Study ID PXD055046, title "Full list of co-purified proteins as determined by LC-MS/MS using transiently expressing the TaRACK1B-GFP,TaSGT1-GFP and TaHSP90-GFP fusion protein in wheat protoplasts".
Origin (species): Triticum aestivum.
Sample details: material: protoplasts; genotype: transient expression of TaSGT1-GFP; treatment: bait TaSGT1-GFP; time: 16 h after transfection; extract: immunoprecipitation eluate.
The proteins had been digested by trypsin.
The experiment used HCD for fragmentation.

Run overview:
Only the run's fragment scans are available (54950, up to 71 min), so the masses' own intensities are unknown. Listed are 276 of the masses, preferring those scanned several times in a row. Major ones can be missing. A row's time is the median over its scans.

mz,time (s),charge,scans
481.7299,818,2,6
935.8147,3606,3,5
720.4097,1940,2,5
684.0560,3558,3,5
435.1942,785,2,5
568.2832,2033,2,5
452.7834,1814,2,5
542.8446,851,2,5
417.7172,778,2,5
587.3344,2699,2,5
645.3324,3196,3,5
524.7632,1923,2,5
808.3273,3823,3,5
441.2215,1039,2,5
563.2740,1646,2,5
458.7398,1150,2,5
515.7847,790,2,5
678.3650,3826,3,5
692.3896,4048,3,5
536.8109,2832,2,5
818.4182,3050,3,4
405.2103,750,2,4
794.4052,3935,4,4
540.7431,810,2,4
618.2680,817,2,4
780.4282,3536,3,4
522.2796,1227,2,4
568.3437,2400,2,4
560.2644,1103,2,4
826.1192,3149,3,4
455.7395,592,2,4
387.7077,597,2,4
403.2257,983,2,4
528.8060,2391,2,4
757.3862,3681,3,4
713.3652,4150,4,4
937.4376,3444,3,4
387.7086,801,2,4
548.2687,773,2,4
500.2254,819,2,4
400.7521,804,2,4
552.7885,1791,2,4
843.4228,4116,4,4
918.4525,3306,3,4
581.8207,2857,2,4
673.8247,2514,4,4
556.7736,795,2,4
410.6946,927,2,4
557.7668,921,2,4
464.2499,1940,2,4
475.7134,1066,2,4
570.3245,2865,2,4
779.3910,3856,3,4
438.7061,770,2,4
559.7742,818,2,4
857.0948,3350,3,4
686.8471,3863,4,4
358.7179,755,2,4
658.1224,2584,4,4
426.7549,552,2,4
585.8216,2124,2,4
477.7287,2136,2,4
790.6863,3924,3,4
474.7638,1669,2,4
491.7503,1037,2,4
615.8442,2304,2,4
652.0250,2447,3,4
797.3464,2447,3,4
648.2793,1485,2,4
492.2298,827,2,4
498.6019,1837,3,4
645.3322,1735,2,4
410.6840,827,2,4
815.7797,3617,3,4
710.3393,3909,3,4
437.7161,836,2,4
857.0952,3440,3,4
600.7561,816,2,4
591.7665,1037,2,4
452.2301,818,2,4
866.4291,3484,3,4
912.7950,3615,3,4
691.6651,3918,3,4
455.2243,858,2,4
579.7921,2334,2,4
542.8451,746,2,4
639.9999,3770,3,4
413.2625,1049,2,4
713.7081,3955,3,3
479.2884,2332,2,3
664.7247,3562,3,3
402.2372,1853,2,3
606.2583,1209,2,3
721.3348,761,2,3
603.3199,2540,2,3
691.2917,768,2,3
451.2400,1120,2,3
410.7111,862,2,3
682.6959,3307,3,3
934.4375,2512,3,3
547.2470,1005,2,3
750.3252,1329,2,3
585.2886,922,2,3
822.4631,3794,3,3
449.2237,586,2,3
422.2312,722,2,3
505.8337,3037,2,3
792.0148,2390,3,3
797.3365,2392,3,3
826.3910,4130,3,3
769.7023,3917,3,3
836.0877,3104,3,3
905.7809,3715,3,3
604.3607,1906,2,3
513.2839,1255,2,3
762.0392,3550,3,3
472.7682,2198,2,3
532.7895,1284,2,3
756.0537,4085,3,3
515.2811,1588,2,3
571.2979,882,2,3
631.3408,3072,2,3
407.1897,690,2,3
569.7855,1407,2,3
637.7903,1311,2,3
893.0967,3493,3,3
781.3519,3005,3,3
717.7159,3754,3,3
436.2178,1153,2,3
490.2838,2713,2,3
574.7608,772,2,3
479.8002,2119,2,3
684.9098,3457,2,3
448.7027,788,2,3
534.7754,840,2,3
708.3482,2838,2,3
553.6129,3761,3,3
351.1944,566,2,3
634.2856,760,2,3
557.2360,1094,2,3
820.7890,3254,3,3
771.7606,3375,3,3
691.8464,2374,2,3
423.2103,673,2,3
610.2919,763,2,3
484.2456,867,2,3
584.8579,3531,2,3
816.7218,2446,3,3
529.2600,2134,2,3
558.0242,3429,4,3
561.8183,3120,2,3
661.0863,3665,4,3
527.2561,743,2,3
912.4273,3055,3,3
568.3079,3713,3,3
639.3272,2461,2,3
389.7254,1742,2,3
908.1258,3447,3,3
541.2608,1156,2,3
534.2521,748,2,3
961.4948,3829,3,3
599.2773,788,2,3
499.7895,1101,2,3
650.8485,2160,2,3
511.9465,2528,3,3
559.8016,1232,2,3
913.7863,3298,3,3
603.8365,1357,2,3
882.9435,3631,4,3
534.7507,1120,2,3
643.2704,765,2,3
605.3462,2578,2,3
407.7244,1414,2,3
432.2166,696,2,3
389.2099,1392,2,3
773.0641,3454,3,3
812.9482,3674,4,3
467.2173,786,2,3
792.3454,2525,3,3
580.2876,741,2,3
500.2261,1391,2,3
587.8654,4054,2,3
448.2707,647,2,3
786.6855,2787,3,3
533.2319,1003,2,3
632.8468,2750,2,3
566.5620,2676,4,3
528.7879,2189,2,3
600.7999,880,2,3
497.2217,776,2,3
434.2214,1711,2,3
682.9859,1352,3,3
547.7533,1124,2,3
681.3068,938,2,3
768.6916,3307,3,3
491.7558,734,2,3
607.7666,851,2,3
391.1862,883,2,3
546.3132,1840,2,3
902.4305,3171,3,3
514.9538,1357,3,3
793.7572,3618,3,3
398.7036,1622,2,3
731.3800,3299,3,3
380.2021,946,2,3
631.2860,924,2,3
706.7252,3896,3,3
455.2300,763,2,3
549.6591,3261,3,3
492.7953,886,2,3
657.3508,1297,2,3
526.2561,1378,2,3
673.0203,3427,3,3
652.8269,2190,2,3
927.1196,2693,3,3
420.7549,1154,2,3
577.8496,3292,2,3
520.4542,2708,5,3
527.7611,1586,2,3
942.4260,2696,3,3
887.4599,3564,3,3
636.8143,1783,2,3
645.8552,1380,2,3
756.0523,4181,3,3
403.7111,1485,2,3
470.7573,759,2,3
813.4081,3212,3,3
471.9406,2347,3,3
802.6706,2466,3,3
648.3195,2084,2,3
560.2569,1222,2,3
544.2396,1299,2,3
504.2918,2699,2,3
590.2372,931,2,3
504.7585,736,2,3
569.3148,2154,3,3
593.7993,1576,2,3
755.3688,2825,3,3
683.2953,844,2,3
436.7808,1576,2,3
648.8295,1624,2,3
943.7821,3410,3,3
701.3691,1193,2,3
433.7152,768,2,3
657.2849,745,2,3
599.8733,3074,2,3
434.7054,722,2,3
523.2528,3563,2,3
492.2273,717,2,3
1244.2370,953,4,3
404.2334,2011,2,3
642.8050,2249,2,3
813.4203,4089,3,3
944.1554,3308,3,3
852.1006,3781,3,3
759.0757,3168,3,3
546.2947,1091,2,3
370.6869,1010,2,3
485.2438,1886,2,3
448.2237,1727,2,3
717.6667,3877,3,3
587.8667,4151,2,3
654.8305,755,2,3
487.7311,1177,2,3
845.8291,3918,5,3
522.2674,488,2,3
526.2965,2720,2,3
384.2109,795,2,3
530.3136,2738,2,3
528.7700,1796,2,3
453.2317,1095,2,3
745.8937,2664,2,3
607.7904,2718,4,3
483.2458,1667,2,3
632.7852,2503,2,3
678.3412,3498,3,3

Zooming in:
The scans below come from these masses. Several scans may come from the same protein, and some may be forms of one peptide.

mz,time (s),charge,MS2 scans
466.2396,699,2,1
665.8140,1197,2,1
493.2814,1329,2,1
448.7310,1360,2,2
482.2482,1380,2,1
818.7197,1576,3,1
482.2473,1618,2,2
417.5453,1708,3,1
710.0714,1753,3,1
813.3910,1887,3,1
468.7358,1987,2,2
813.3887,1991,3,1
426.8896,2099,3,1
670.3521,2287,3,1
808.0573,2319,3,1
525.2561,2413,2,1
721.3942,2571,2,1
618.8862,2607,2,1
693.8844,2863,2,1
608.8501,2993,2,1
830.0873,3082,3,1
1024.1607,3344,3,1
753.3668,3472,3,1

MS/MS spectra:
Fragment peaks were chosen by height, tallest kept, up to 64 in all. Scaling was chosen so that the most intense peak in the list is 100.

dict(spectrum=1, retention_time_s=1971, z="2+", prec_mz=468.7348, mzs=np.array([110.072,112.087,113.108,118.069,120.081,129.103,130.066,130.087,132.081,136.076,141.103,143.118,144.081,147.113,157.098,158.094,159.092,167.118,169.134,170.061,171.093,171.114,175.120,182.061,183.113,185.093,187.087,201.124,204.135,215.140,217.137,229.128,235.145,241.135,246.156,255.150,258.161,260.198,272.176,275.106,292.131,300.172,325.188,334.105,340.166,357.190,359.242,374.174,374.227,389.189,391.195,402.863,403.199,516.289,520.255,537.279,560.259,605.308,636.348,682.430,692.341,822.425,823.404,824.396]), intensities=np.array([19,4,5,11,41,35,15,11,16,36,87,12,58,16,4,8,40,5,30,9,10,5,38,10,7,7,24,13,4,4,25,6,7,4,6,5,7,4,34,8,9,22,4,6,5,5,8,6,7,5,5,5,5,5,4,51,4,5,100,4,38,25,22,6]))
Interpretation: IMSMDIAR
Assignment confidence: 0.85
Competing matches: anything else, 0.15
Identified fragments:
  175.120 y1
  246.156 y2
  359.242 y3
  605.308 y5
  692.341 y6
  158.094 y1-NH3
  229.128 y2-NH3
  217.137 a2
  112.087 imm R-NH3

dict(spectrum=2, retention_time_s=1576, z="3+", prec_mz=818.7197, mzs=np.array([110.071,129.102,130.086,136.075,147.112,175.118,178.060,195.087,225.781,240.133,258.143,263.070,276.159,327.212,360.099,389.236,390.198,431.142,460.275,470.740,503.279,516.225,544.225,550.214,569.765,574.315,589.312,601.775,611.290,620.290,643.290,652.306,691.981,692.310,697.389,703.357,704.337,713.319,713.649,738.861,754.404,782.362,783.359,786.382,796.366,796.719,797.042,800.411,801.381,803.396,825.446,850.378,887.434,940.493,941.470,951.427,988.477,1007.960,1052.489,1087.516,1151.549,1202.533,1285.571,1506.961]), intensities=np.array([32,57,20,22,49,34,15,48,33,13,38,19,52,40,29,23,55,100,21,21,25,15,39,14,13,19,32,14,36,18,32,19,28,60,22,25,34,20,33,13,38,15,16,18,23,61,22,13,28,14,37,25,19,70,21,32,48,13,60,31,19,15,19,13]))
Interpretation: IGRPATTGADM(+15.99)DTVTTM(+15.99)EAINEK
Assignment confidence: 0.99
Identified fragments:
  147.112 y1
  276.159 y2
  390.198 y3
  503.279 y4
  574.315 y5
  703.357 y6
  850.378 y7
  951.427 y8
  1052.489 y9
  1151.549 y10
  327.212 b3
  697.389 b7
  754.404 b8
  825.446 b9
  940.493 b10
  470.740 b10 2+
  1087.516 b11
  1202.533 b12
  601.775 b12 2+
  652.306 b13 2+
  129.102 y1-H2O
  130.086 y1-NH3
  258.143 y2-H2O
  1285.571 b13-H2O
  643.290 b13-H2O 2+

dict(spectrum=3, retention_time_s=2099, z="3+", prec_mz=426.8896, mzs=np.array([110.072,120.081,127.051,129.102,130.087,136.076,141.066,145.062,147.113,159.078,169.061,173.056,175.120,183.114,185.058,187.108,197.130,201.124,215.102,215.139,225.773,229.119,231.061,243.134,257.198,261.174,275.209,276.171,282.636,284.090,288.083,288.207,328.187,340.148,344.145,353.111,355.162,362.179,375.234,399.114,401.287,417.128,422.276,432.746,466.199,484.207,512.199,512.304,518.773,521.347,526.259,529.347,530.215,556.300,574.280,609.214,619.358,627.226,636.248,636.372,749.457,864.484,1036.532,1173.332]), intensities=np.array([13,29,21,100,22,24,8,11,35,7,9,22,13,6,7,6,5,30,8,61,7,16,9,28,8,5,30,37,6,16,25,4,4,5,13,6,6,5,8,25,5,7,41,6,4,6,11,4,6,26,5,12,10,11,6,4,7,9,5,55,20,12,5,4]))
Interpretation: LEGDDLDVFKK
Assignment confidence: 0.99
Identified fragments:
  147.113 y1
  275.209 y2
  422.276 y3
  521.347 y4
  261.174 y4 2+
  636.372 y5
  749.457 y6
  375.234 y6 2+
  864.484 y7
  432.746 y7 2+
  1036.532 y9
  518.773 y9 2+
  243.134 b2
  530.215 b5
  129.102 y1-H2O
  130.087 y1-NH3
  257.198 y2-H2O
  574.280 y10-H2O 2+
  512.199 b5-H2O
  215.139 a2
  145.062 int(GD-CO)
  173.056 int(GD)
  187.108 int(DV-CO)
  201.124 int(DL-CO)
  215.102 int(DV)
  229.119 int(DL)
  231.061 int(DD)
  276.171 int(FK)
  288.083 int(GDD)
  328.187 int(LDV)
  344.145 int(DDL)
  417.128 int(EGDD)
  120.081 imm F

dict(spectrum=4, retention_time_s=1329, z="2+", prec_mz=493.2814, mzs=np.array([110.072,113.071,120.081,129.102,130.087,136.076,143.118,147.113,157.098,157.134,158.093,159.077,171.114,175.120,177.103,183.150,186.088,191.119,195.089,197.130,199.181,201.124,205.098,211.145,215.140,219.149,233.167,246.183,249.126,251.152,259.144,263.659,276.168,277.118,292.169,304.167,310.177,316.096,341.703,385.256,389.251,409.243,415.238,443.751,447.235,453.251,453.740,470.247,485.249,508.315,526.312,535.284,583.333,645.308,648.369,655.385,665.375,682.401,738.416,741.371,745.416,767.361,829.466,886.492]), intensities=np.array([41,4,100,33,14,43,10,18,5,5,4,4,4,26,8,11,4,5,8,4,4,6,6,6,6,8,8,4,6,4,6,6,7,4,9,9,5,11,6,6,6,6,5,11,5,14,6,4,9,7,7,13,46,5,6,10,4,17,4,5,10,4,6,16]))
Interpretation: VGFVGHITR
Assignment confidence: 0.99
Identified fragments:
  175.120 y1
  276.168 y2
  389.251 y3
  526.312 y4
  263.659 y4 2+
  583.333 y5
  292.169 y5 2+
  682.401 y6
  341.703 y6 2+
  829.466 y7
  415.238 y7 2+
  886.492 y8
  443.751 y8 2+
  157.098 b2
  304.167 b3
  158.093 y1-NH3
  259.144 y2-NH3
  665.375 y6-NH3
  129.102 a2
  177.103 int(GF-CO)
  195.089 int(GH)
  197.130 int(IT-H2O)
  205.098 int(GF)
  215.140 int(IT)
  251.152 int(HI)
  110.072 imm H
  120.081 imm F

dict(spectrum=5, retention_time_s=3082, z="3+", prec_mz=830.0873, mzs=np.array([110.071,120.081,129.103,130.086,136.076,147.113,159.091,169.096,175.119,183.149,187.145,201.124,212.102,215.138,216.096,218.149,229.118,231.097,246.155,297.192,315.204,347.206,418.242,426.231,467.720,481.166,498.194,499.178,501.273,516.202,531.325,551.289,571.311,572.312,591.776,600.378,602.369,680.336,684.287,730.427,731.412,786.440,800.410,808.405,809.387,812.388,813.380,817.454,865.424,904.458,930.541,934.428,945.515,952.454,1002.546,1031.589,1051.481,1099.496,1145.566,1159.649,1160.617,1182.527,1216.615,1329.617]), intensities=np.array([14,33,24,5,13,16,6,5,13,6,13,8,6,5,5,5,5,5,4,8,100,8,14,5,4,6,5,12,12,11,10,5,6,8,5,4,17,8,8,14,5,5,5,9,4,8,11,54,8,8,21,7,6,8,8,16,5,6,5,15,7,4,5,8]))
Interpretation: VSGHGLEGAGSFTEQTISQALATAR
Assignment confidence: 0.99
Identified fragments:
  175.119 y1
  246.155 y2
  347.206 y3
  418.242 y4
  531.325 y5
  602.369 y6
  730.427 y7
  817.454 y8
  930.541 y9
  1031.589 y10
  1159.649 y11
  551.289 b6
  680.336 b7
  808.405 b9
  865.424 b10
  952.454 b11
  1099.496 b12
  1329.617 b14
  800.410 y8-NH3
  571.311 y11-H2O 2+
  169.096 b2-H2O
  934.428 b11-H2O
  467.720 b11-H2O 2+
  591.776 b13-H2O 2+
  187.145 int(TI-CO)
  201.124 int(IS)
  215.138 int(TI)
  231.097 int(TE)
  110.071 imm H
  120.081 imm F

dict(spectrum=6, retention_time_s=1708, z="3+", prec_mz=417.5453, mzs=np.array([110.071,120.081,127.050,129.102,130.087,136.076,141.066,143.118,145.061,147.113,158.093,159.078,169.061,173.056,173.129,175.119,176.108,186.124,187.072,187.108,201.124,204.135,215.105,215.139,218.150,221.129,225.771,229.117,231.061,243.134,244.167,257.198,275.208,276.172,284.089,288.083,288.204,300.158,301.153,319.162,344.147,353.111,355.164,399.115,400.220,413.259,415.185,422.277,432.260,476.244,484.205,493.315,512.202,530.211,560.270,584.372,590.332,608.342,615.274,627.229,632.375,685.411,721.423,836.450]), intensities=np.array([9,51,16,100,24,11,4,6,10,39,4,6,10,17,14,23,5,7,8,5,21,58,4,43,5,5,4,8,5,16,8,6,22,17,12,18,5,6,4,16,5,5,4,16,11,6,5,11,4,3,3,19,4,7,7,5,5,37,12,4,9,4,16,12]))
Interpretation: LEGDDLDAFKK
Assignment confidence: 0.99
Identified fragments:
  147.113 y1
  275.208 y2
  422.277 y3
  493.315 y4
  608.342 y5
  721.423 y6
  836.450 y7
  476.244 y8 2+
  243.134 b2
  300.158 b3
  415.185 b4
  530.211 b5
  129.102 y1-H2O
  130.087 y1-NH3
  257.198 y2-H2O
  590.332 y5-H2O
  560.270 y10-H2O 2+
  512.202 b5-H2O
  215.139 a2
  288.083 int(GDD)
  344.147 int(DDL)
  120.081 imm F

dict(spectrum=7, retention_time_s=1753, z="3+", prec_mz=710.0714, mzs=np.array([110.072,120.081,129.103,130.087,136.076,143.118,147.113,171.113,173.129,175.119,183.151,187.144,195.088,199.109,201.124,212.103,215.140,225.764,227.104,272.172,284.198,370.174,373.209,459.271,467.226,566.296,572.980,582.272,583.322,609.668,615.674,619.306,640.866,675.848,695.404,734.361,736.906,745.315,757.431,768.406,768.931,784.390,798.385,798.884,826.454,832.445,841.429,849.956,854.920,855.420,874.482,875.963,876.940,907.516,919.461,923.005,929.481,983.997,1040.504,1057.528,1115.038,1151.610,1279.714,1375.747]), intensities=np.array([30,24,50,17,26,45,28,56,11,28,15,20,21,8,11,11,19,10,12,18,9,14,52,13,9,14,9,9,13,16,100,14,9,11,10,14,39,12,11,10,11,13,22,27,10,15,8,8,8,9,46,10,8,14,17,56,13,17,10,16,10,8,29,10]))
Interpretation: AVLPPNSAVPYRPAPPKPEK
Assignment confidence: 0.90
Identified fragments:
  147.113 y1
  373.209 y3
  695.404 y6
  1279.714 y11
  768.931 y14 2+
  874.482 y16 2+
  923.005 y17 2+
  615.674 y17 3+
  171.113 b2
  284.198 b3
  129.103 y1-H2O
  130.087 y1-NH3
  583.322 y10-NH3 2+
  143.118 a2
  370.174 int(PNSA)
  467.226 int(PPNSA)
  566.296 int(PPNSAV)
  136.076 imm Y

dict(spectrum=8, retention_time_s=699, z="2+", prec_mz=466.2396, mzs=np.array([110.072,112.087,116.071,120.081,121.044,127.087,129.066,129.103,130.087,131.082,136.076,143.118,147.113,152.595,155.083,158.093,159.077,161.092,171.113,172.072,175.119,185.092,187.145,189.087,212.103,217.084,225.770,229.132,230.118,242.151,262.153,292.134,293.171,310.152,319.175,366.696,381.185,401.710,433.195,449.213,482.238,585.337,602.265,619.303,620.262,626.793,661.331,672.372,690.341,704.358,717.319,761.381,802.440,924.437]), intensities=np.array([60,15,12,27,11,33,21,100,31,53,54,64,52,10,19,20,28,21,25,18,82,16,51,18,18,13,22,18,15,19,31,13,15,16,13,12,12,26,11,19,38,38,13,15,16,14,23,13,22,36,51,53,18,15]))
Interpretation: GIAAHYSGR
Assignment confidence: 0.90
Identified fragments:
  175.119 y1
  319.175 y3
  482.238 y4
  619.303 y5
  310.152 y5 2+
  690.341 y6
  761.381 y7
  381.185 y7 2+
  171.113 b2
  242.151 b3
  158.093 y1-NH3
  602.265 y5-NH3
  143.118 a2
  110.072 imm H
  112.087 imm R-NH3
  136.076 imm Y

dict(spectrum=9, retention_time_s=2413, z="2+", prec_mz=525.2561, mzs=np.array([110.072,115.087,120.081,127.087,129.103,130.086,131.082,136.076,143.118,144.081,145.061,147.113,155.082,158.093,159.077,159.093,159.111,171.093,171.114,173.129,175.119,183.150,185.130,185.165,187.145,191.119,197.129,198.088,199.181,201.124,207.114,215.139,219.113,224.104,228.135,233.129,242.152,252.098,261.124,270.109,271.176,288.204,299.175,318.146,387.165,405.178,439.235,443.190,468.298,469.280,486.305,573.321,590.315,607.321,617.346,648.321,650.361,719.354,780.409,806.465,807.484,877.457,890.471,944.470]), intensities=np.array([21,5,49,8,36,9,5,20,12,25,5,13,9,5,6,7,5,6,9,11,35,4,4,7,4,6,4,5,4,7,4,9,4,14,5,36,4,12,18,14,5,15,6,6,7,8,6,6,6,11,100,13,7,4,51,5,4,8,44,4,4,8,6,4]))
Interpretation: DGPYMPTLR
Assignment confidence: 0.99
Identified fragments:
  175.119 y1
  288.204 y2
  486.305 y4
  617.346 y5
  780.409 y6
  877.457 y7
  439.235 y7 2+
  270.109 b3
  158.093 y1-NH3
  271.176 y2-NH3
  468.298 y4-H2O
  469.280 y4-NH3
  252.098 b3-H2O
  145.061 a2
  127.087 int(GP-CO)
  155.082 int(GP)
  187.145 int(TL-CO)
  197.129 int(TL-H2O)
  215.139 int(TL)
  233.129 int(PY-CO)
  261.124 int(PY)
  318.146 int(GPY)
  136.076 imm Y

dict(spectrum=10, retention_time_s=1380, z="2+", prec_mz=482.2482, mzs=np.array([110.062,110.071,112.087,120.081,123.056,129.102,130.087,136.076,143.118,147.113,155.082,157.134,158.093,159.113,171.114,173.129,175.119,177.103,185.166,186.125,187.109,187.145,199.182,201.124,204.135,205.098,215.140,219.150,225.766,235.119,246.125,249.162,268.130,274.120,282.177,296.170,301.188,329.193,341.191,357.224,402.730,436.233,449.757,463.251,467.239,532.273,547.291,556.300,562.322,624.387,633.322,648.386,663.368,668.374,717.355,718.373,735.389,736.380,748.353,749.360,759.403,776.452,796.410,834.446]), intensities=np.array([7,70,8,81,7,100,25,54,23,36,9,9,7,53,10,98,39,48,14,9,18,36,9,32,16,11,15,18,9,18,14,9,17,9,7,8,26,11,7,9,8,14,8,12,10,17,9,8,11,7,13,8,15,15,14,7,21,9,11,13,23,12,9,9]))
Interpretation: GFGGIAENAK
Assignment confidence: 0.90
Identified fragments:
  147.113 y1
  532.273 y5
  759.403 y8
  205.098 b2
  129.102 y1-H2O
  130.087 y1-NH3
  201.124 y2-NH3
  177.103 a2
  120.081 imm F

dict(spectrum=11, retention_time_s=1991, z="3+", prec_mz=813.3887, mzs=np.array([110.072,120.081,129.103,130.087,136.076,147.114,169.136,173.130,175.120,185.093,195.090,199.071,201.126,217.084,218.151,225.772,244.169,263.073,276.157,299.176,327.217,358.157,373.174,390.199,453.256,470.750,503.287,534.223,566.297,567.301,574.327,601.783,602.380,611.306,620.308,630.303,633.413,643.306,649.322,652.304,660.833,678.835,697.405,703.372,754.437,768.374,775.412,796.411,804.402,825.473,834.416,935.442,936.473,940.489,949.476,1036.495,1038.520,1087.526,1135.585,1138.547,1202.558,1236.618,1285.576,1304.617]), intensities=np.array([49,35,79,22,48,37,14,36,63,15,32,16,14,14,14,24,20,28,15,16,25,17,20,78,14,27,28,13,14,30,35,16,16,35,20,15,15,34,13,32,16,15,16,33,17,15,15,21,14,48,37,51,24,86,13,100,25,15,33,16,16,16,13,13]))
Compared with scan 2, this peptide measures about 15.99 Da lighter. The peaks in common include that scan's b12 2+, b13 2+, y1, y2, y3, y4, y5 and y6. Shifted by that mass: that scan's y8 to 935.442, y9 to 1036.495.
Interpretation: IGRPATTGADM(+15.99)DTVTTMEAINEK
Assignment confidence: 0.99
Identified fragments:
  147.114 y1
  276.157 y2
  390.199 y3
  503.287 y4
  574.327 y5
  703.372 y6
  834.416 y7
  935.442 y8
  1036.495 y9
  1135.585 y10
  1236.618 y11
  327.217 b3
  697.405 b7
  754.437 b8
  825.473 b9
  940.489 b10
  470.750 b10 2+
  1087.526 b11
  1202.558 b12
  601.783 b12 2+
  652.304 b13 2+
  129.103 y1-H2O
  130.087 y1-NH3
  373.174 y3-NH3
  1285.576 b13-H2O
  643.306 b13-H2O 2+
  173.130 int(TV-CO)
  199.071 int(DT-H2O)
  201.126 int(TV)
  217.084 int(DT)
  263.073 int(DM(+15.99))
  299.176 int(AIN)

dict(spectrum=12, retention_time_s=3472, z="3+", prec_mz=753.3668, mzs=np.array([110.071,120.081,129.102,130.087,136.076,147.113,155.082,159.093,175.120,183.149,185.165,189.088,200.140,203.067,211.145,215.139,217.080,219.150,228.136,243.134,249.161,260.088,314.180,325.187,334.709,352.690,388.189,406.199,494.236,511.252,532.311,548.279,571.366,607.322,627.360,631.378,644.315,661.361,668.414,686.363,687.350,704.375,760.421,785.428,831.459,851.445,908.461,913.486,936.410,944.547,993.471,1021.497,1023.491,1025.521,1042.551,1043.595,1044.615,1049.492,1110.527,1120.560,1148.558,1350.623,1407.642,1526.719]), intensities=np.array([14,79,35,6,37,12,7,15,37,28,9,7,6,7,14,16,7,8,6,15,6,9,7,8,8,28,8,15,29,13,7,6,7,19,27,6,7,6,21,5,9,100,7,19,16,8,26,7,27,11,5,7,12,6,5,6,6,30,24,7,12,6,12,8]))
Interpretation: GSEDVRYELVSDGFPLGFDR
Assignment confidence: 0.90
Identified fragments:
  175.120 y1
  494.236 y4
  607.322 y5
  704.375 y6
  352.690 y6 2+
  851.445 y7
  908.461 y8
  1023.491 y9
  1110.527 y10
  936.410 b8
  1049.492 b9
  1148.558 b10
  1350.623 b12
  1407.642 b13
  686.363 y6-H2O
  687.350 y6-NH3
  1021.497 a9
  1120.560 a10
  183.149 int(PL-CO)
  203.067 int(SD)
  211.145 int(PL)
  215.139 int(EL-CO)
  243.134 int(EL)
  260.088 int(SDG)
  388.189 int(YEL-H2O)
  406.199 int(YEL)
  120.081 imm F
  136.076 imm Y

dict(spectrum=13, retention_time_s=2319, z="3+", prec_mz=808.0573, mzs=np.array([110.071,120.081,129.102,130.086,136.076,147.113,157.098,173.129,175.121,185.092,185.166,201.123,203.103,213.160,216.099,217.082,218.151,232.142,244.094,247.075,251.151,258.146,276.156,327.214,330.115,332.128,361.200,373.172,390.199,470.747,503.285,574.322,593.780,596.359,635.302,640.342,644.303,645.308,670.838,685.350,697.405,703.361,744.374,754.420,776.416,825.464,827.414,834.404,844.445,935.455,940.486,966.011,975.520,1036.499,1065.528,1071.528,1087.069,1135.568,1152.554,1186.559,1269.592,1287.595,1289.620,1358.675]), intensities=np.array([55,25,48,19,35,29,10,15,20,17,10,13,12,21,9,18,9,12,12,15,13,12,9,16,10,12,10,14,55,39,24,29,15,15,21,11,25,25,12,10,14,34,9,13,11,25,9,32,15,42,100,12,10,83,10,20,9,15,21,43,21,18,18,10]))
Compared with scan 11, this peptide measures about 15.99 Da lighter. Shared peaks include scan 11's y3, y4, y5, y6, y7, y8, y9 and y10. Moved by the same mass, divided by the ion's charge: scan 11's b11 to 1071.528, b12 to 1186.559, b12 2+ to 593.780, b13 2+ to 644.303.
Interpretation: IGRPATTGADMDTVTTMEAINEK
Assignment confidence: 0.99
Identified fragments:
  147.113 y1
  276.156 y2
  390.199 y3
  503.285 y4
  574.322 y5
  703.361 y6
  834.404 y7
  935.455 y8
  1036.499 y9
  1135.568 y10
  327.214 b3
  596.359 b6
  697.405 b7
  754.420 b8
  825.464 b9
  940.486 b10
  470.747 b10 2+
  1071.528 b11
  1186.559 b12
  593.780 b12 2+
  1287.595 b13
  644.303 b13 2+
  129.102 y1-H2O
  130.086 y1-NH3
  258.146 y2-H2O
  373.172 y3-NH3
  685.350 y6-H2O
  1269.592 b13-H2O
  635.302 b13-H2O 2+
  173.129 int(TV-CO)
  185.092 int(TT-H2O)
  201.123 int(TV)
  203.103 int(TT)
  216.099 int(NE-CO)
  217.082 int(DT)
  244.094 int(NE)
  247.075 int(DM)
  332.128 int(MEA)

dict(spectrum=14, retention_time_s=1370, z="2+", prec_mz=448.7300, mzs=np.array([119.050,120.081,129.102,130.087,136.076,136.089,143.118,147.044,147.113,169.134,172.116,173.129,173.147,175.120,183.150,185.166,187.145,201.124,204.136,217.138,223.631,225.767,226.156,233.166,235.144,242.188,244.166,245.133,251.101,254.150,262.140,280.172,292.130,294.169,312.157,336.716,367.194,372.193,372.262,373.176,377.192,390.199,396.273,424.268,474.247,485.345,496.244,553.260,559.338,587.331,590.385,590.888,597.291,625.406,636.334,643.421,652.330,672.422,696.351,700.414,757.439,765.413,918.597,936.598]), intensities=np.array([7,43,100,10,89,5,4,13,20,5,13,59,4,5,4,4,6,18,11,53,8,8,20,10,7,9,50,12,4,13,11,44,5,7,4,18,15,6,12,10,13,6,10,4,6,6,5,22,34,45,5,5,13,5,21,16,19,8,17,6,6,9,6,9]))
Interpretation: MLVYQDK
Assignment confidence: 0.99
Identified fragments:
  147.113 y1
  262.140 y2
  390.199 y3
  553.260 y4
  652.330 y5
  765.413 y6
  245.133 b2
  129.102 y1-H2O
  130.087 y1-NH3
  372.193 y3-H2O
  373.176 y3-NH3
  217.138 a2
  136.076 imm Y

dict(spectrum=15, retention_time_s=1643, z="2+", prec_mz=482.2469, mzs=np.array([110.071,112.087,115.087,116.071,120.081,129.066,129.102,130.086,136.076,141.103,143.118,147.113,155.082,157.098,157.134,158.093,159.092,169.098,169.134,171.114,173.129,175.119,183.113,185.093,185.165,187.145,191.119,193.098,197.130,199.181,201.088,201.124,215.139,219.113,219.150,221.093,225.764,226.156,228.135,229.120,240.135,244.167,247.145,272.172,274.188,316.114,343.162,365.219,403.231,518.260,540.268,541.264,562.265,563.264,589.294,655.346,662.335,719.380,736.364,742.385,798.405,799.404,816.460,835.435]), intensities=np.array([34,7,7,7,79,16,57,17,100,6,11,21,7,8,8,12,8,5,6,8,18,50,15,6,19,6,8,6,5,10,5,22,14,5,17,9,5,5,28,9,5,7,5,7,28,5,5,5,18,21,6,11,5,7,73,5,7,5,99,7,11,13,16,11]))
Interpretation: GAVFADEVR
Assignment confidence: 0.99
Identified fragments:
  175.119 y1
  274.188 y2
  403.231 y3
  518.260 y4
  589.294 y5
  736.364 y6
  835.435 y7
  129.066 b2
  228.135 b3
  158.093 y1-NH3
  143.118 int(AV-CO)
  171.114 int(AV)
  191.119 int(FA-CO)
  201.124 int(EV-CO)
  219.113 int(FA)
  219.150 int(VF-CO)
  229.120 int(EV)
  247.145 int(VF)
  316.114 int(ADE)
  112.087 imm R-NH3
  120.081 imm F

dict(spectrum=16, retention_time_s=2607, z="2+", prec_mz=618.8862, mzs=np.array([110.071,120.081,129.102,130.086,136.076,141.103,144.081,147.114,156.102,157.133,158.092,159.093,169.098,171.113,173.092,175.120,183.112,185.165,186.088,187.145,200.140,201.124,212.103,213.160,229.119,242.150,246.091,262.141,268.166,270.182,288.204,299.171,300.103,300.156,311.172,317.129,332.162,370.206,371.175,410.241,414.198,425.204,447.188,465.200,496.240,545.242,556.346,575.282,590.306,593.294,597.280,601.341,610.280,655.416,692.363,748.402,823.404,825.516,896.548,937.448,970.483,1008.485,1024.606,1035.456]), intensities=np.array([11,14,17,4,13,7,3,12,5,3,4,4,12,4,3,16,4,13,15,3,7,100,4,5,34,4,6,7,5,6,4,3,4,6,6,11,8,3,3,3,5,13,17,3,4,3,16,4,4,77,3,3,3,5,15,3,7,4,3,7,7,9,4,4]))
Interpretation: VLQAAVRARPR
Assignment confidence: 0.70
Competing matches: anything else, 0.30
Identified fragments:
  175.120 y1
  655.416 y5
  825.516 y7
  896.548 y8
  1024.606 y9
  213.160 b2
  158.092 y1-NH3
  185.165 a2

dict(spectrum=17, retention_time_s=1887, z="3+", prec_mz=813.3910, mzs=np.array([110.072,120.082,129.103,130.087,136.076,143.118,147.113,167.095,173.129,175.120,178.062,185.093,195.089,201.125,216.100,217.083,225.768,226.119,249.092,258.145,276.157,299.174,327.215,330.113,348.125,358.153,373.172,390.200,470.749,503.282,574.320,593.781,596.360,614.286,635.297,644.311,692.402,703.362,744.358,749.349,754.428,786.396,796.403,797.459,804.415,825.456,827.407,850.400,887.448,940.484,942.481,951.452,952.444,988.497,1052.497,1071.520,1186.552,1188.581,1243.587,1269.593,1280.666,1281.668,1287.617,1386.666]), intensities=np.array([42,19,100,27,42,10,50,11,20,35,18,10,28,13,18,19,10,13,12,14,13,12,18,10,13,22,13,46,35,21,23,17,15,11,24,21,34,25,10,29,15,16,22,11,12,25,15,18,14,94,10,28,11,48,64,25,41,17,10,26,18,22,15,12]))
Same precursor as scan 11, but 2 min earlier. A modification may sit on another residue here, which would move the fragments between the two sites. The peaks in common include scan 11's b10, b10 2+, y1, y2, y3, y4, y5 and y6.
Interpretation: IGRPATTGADMDTVTTM(+15.99)EAINEK
Assignment confidence: 0.99
Identified fragments:
  147.113 y1
  276.157 y2
  390.200 y3
  503.282 y4
  574.320 y5
  703.362 y6
  850.400 y7
  951.452 y8
  1052.497 y9
  327.215 b3
  596.360 b6
  754.428 b8
  825.456 b9
  940.484 b10
  470.749 b10 2+
  1071.520 b11
  1186.552 b12
  593.781 b12 2+
  1287.617 b13
  644.311 b13 2+
  1386.666 b14
  744.358 b15 2+
  129.103 y1-H2O
  130.087 y1-NH3
  258.145 y2-H2O
  373.172 y3-NH3
  786.396 y7-CH4SO
  887.448 y8-CH4SO
  988.497 y9-CH4SO
  1269.593 b13-H2O
  635.297 b13-H2O 2+
  143.118 a2
  173.129 int(TV-CO)
  201.125 int(TV)
  217.083 int(DT)
  249.092 int(TM(+15.99))
  299.174 int(AIN)
  330.113 int(MDT-H2O)
  348.125 int(MDT)

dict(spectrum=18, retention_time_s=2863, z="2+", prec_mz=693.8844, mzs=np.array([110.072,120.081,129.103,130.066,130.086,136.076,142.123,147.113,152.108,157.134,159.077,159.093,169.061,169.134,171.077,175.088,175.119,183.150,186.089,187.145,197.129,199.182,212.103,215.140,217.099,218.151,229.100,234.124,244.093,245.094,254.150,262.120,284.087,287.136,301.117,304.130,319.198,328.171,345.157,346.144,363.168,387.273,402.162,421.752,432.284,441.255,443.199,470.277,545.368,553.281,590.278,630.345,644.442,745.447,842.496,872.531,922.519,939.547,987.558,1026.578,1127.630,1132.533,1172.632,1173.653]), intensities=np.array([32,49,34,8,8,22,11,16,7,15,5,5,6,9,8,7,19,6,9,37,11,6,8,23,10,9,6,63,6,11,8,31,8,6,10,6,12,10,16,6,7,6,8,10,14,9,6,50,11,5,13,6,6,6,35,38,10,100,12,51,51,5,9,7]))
Interpretation: LTGQDPMVILTAK
Assignment confidence: 0.99
Identified fragments:
  147.113 y1
  218.151 y2
  319.198 y3
  432.284 y4
  545.368 y5
  644.442 y6
  872.531 y8
  987.558 y9
  1172.632 y11
  215.140 b2
  129.103 y1-H2O
  130.086 y1-NH3
  197.129 b2-H2O
  254.150 b3-H2O
  187.145 a2
  287.136 int(TGQ)
  301.117 int(GQD)
  328.171 int(PMV)
  402.162 int(TGQD)
  441.255 int(PMVI)
  443.199 int(DPMV)
Probably mixed in: NFTSPPNMIVIR [z=2] - y1 175.119, b2 262.120, b3 363.168, y3 387.273, y6 745.447, y7 842.496, y8 939.547, y9 1026.578, y10 1127.630

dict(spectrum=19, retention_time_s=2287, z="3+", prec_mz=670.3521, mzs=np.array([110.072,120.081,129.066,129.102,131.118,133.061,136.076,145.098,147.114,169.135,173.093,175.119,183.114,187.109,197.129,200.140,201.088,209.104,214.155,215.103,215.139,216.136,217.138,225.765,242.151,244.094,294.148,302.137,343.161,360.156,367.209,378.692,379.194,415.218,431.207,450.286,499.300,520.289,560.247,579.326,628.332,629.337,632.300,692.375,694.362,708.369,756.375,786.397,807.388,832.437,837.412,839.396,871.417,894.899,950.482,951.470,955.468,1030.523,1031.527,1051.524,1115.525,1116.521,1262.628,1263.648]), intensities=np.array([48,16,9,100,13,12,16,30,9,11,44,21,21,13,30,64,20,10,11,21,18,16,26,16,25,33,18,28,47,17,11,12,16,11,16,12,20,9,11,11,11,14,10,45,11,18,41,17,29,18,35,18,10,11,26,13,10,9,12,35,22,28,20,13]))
Interpretation: NLPLHATPSQLEEEFKR
Assignment confidence: 0.99
Identified fragments:
  175.119 y1
  450.286 y3
  579.326 y4
  708.369 y5
  837.412 y6
  786.397 y13 2+
  629.337 b6-NH3
  200.140 a2
  520.289 int(PLHAT)
  110.072 imm H
  120.081 imm F

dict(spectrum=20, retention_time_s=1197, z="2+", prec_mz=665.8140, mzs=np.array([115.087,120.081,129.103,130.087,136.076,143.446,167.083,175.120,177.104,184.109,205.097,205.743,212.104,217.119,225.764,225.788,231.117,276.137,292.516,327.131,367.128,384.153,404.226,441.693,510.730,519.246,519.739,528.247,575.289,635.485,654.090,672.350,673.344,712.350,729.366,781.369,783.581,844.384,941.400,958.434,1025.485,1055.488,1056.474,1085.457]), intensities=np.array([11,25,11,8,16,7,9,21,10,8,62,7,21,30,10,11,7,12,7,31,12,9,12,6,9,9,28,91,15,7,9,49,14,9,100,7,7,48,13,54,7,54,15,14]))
Interpretation: FGAPNDGPGNTQR
Assignment confidence: 0.90
Identified fragments:
  175.120 y1
  404.226 y3
  575.289 y5
  672.350 y6
  729.366 y7
  844.384 y8
  958.434 y9
  1055.488 y10
  528.247 y10 2+
  205.097 b2
  276.137 b3
  941.400 y9-NH3
  519.246 y10-H2O 2+
  519.739 y10-NH3 2+
  177.104 a2
  184.109 int(PN-CO)
  212.104 int(PN)
  327.131 int(PND)
  384.153 int(PNDG)
  120.081 imm F

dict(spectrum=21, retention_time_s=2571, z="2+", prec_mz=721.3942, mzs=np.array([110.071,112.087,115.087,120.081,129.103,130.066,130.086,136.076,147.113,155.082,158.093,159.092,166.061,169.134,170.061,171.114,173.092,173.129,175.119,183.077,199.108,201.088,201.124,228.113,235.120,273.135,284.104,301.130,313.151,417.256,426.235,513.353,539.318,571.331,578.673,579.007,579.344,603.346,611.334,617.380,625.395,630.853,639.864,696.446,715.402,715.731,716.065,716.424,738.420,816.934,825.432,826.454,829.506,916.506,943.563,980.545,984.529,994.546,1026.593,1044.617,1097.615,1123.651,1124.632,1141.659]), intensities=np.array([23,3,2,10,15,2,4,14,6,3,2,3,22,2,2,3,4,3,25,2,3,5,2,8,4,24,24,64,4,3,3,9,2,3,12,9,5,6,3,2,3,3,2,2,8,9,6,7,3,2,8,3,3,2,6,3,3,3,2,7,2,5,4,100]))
Interpretation: YHPTNLLSVIER
Assignment confidence: 0.98
Identified fragments:
  175.119 y1
  603.346 y5
  716.424 y6
  829.506 y7
  943.563 y8
  1044.617 y9
  1141.659 y10
  571.331 y10 2+
  639.864 y11 2+
  301.130 b2
  158.093 y1-NH3
  1026.593 y9-H2O
  1123.651 y10-H2O
  1124.632 y10-NH3
  630.853 y11-H2O 2+
  273.135 a2
  171.114 int(PT-CO)
  173.129 int(LS-CO)
  199.108 int(PT)
  201.124 int(LS)
  235.120 int(HP)
  313.151 int(PTN)
  426.235 int(PTNL)
  539.318 int(PTNLL)
  110.071 imm H
  112.087 imm R-NH3
  136.076 imm Y

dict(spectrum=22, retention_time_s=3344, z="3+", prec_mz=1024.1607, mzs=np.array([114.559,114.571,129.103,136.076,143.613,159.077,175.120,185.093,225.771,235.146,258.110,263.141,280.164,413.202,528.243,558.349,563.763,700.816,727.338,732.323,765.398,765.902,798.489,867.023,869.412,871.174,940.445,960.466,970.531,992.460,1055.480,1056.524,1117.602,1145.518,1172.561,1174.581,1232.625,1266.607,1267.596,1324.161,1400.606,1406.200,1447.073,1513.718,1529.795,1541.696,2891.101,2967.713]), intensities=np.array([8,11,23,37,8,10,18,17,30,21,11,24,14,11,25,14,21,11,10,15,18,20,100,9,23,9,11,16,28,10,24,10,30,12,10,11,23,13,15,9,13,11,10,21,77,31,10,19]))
Interpretation: SPRPDSSAAADASADAAPSLDFGDPASLAALR
Assignment confidence: 0.90
Identified fragments:
  175.120 y1
  798.489 y8
  970.531 y10
  1117.602 y11
  1232.625 y12
  1529.795 y15
  765.398 y15 2+
  1172.561 y25 2+
  185.093 b2
  727.338 b7
  869.412 b9
  940.445 b10
  1055.480 b11
  528.243 b11 2+
  563.763 b12 2+
  1541.696 b17
  159.077 int(SA)
  258.110 int(AAD)
  413.202 int(PSLD)
  765.902 y15 2+ iso1

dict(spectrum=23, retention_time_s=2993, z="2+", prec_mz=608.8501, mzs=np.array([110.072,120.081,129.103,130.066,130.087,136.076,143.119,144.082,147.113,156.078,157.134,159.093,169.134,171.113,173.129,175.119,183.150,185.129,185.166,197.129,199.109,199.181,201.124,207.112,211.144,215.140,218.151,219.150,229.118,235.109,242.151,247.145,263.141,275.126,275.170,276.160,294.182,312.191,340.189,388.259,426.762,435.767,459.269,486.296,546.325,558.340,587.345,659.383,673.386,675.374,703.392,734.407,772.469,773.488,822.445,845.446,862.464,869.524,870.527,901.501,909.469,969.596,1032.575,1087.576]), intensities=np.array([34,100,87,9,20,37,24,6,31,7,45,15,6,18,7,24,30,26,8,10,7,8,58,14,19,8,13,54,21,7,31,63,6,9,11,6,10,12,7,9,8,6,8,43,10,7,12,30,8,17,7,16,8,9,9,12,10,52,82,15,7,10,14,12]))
Interpretation: ALGLQFTPLEK
Assignment confidence: 0.99
Identified fragments:
  147.113 y1
  276.160 y2
  486.296 y4
  587.345 y5
  734.407 y6
  862.464 y7
  1032.575 y9
  185.129 b2
  242.151 b3
  129.103 y1-H2O
  130.087 y1-NH3
  845.446 y7-NH3
  157.134 a2
  294.182 int(TPL-H2O)
  312.191 int(TPL)
  340.189 int(PLE)
  120.081 imm F
Probably mixed in: VFVPLTVGGGIR [z=2] - y1 175.119, b2 247.145, y5 459.269, y6 558.340, y7 659.383, y8 772.469, y9 869.524

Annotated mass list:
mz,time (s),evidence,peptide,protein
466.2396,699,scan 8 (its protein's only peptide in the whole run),GIAAHYSGR,"Putative GTP diphosphokinase RSH1, chloroplastic (A0A9R1G919) (rests on one peptide)"
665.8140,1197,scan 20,FGAPNDGPGNTQR,C2H2-type domain-containing protein (A0A3B6SHN2)
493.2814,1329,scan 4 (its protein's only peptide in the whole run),VGFVGHITR,Uncharacterized protein (A0A7H4LN19) (rests on one peptide)
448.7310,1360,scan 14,MLVYQDK,TCTP
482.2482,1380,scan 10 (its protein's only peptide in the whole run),GFGGIAENAK,Dirigent protein (A0A3B6I4Z1) (rests on one peptide)
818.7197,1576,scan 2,IGRPATTGADM(+15.99)DTVTTM(+15.99)EAINEK,Uncharacterized protein (A0A3B6AYE9)
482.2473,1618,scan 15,GAVFADEVR,Glycosyltransferase (A0A3B5YT99)
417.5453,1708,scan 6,LEGDDLDAFKK,a variant or close relative of TCTP
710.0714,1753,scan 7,AVLPPNSAVPYRPAPPKPEK,Uncharacterized protein (A0A3B6AYE9)
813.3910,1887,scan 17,IGRPATTGADMDTVTTM(+15.99)EAINEK,Uncharacterized protein (A0A3B6AYE9)
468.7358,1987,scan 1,IMSMDIAR,Uncharacterized protein (A0A3B6AYE9)
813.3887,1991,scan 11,IGRPATTGADM(+15.99)DTVTTMEAINEK,Uncharacterized protein (A0A3B6AYE9)
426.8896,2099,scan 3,LEGDDLDVFKK,TCTP
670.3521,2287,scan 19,NLPLHATPSQLEEEFKR,Uncharacterized protein (A0A3B6AYE9)
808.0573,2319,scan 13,IGRPATTGADMDTVTTMEAINEK,Uncharacterized protein (A0A3B6AYE9)
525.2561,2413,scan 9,DGPYMPTLR,-
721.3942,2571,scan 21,YHPTNLLSVIER,C2H2-type domain-containing protein (A0A3B6SHN2)
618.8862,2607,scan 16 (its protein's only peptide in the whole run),VLQAAVRARPR (uncertain),"Serpin domain-containing protein (A0A9R1FZX1), if the peptide is right (rests on one peptide)"
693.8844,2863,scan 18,LTGQDPMVILTAK,C2H2-type domain-containing protein (A0A3B6SHN2)
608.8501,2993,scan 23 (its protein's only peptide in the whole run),ALGLQFTPLEK,NAD-dependent epimerase/dehydratase domain-containing protein (A0A3B6N0G9) (rests on one peptide)
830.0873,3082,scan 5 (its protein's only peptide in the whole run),VSGHGLEGAGSFTEQTISQALATAR,Coatomer subunit zeta (A0A9R1G1Q2) (rests on one peptide)
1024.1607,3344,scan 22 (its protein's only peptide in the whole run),SPRPDSSAAADASADAAPSLDFGDPASLAALR,Conserved oligomeric Golgi complex subunit 4 (A0A3B6EP32) (rests on one peptide)
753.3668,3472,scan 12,GSEDVRYELVSDGFPLGFDR,Glycosyltransferase (A0A3B5YT99)

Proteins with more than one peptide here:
- Scans 1, 2, 7, 11, 13, 17 and 19: 4 peptides of Uncharacterized protein (LOC123189003, A0A3B6AYE9). These scans cover residues 58-88, 276-295 and 334-350 of its 491 residues.
- Scans 3, 6 and 14: 3 peptides of Translationally-controlled tumor protein homolog (TCTP, Q8LRM8) or of its close relatives.
- Scans 12 and 15: 2 peptides of Glycosyltransferase (LOC123107676, A0A3B5YT99). These scans cover residues 75-94 and 417-425 of its 479 residues.
- Scans 18, 20 and 21: 3 peptides of C2H2-type domain-containing protein (LOC123156388, A0A3B6SHN2). These scans cover residues 150-162, 217-228 and 433-445 of its 700 residues.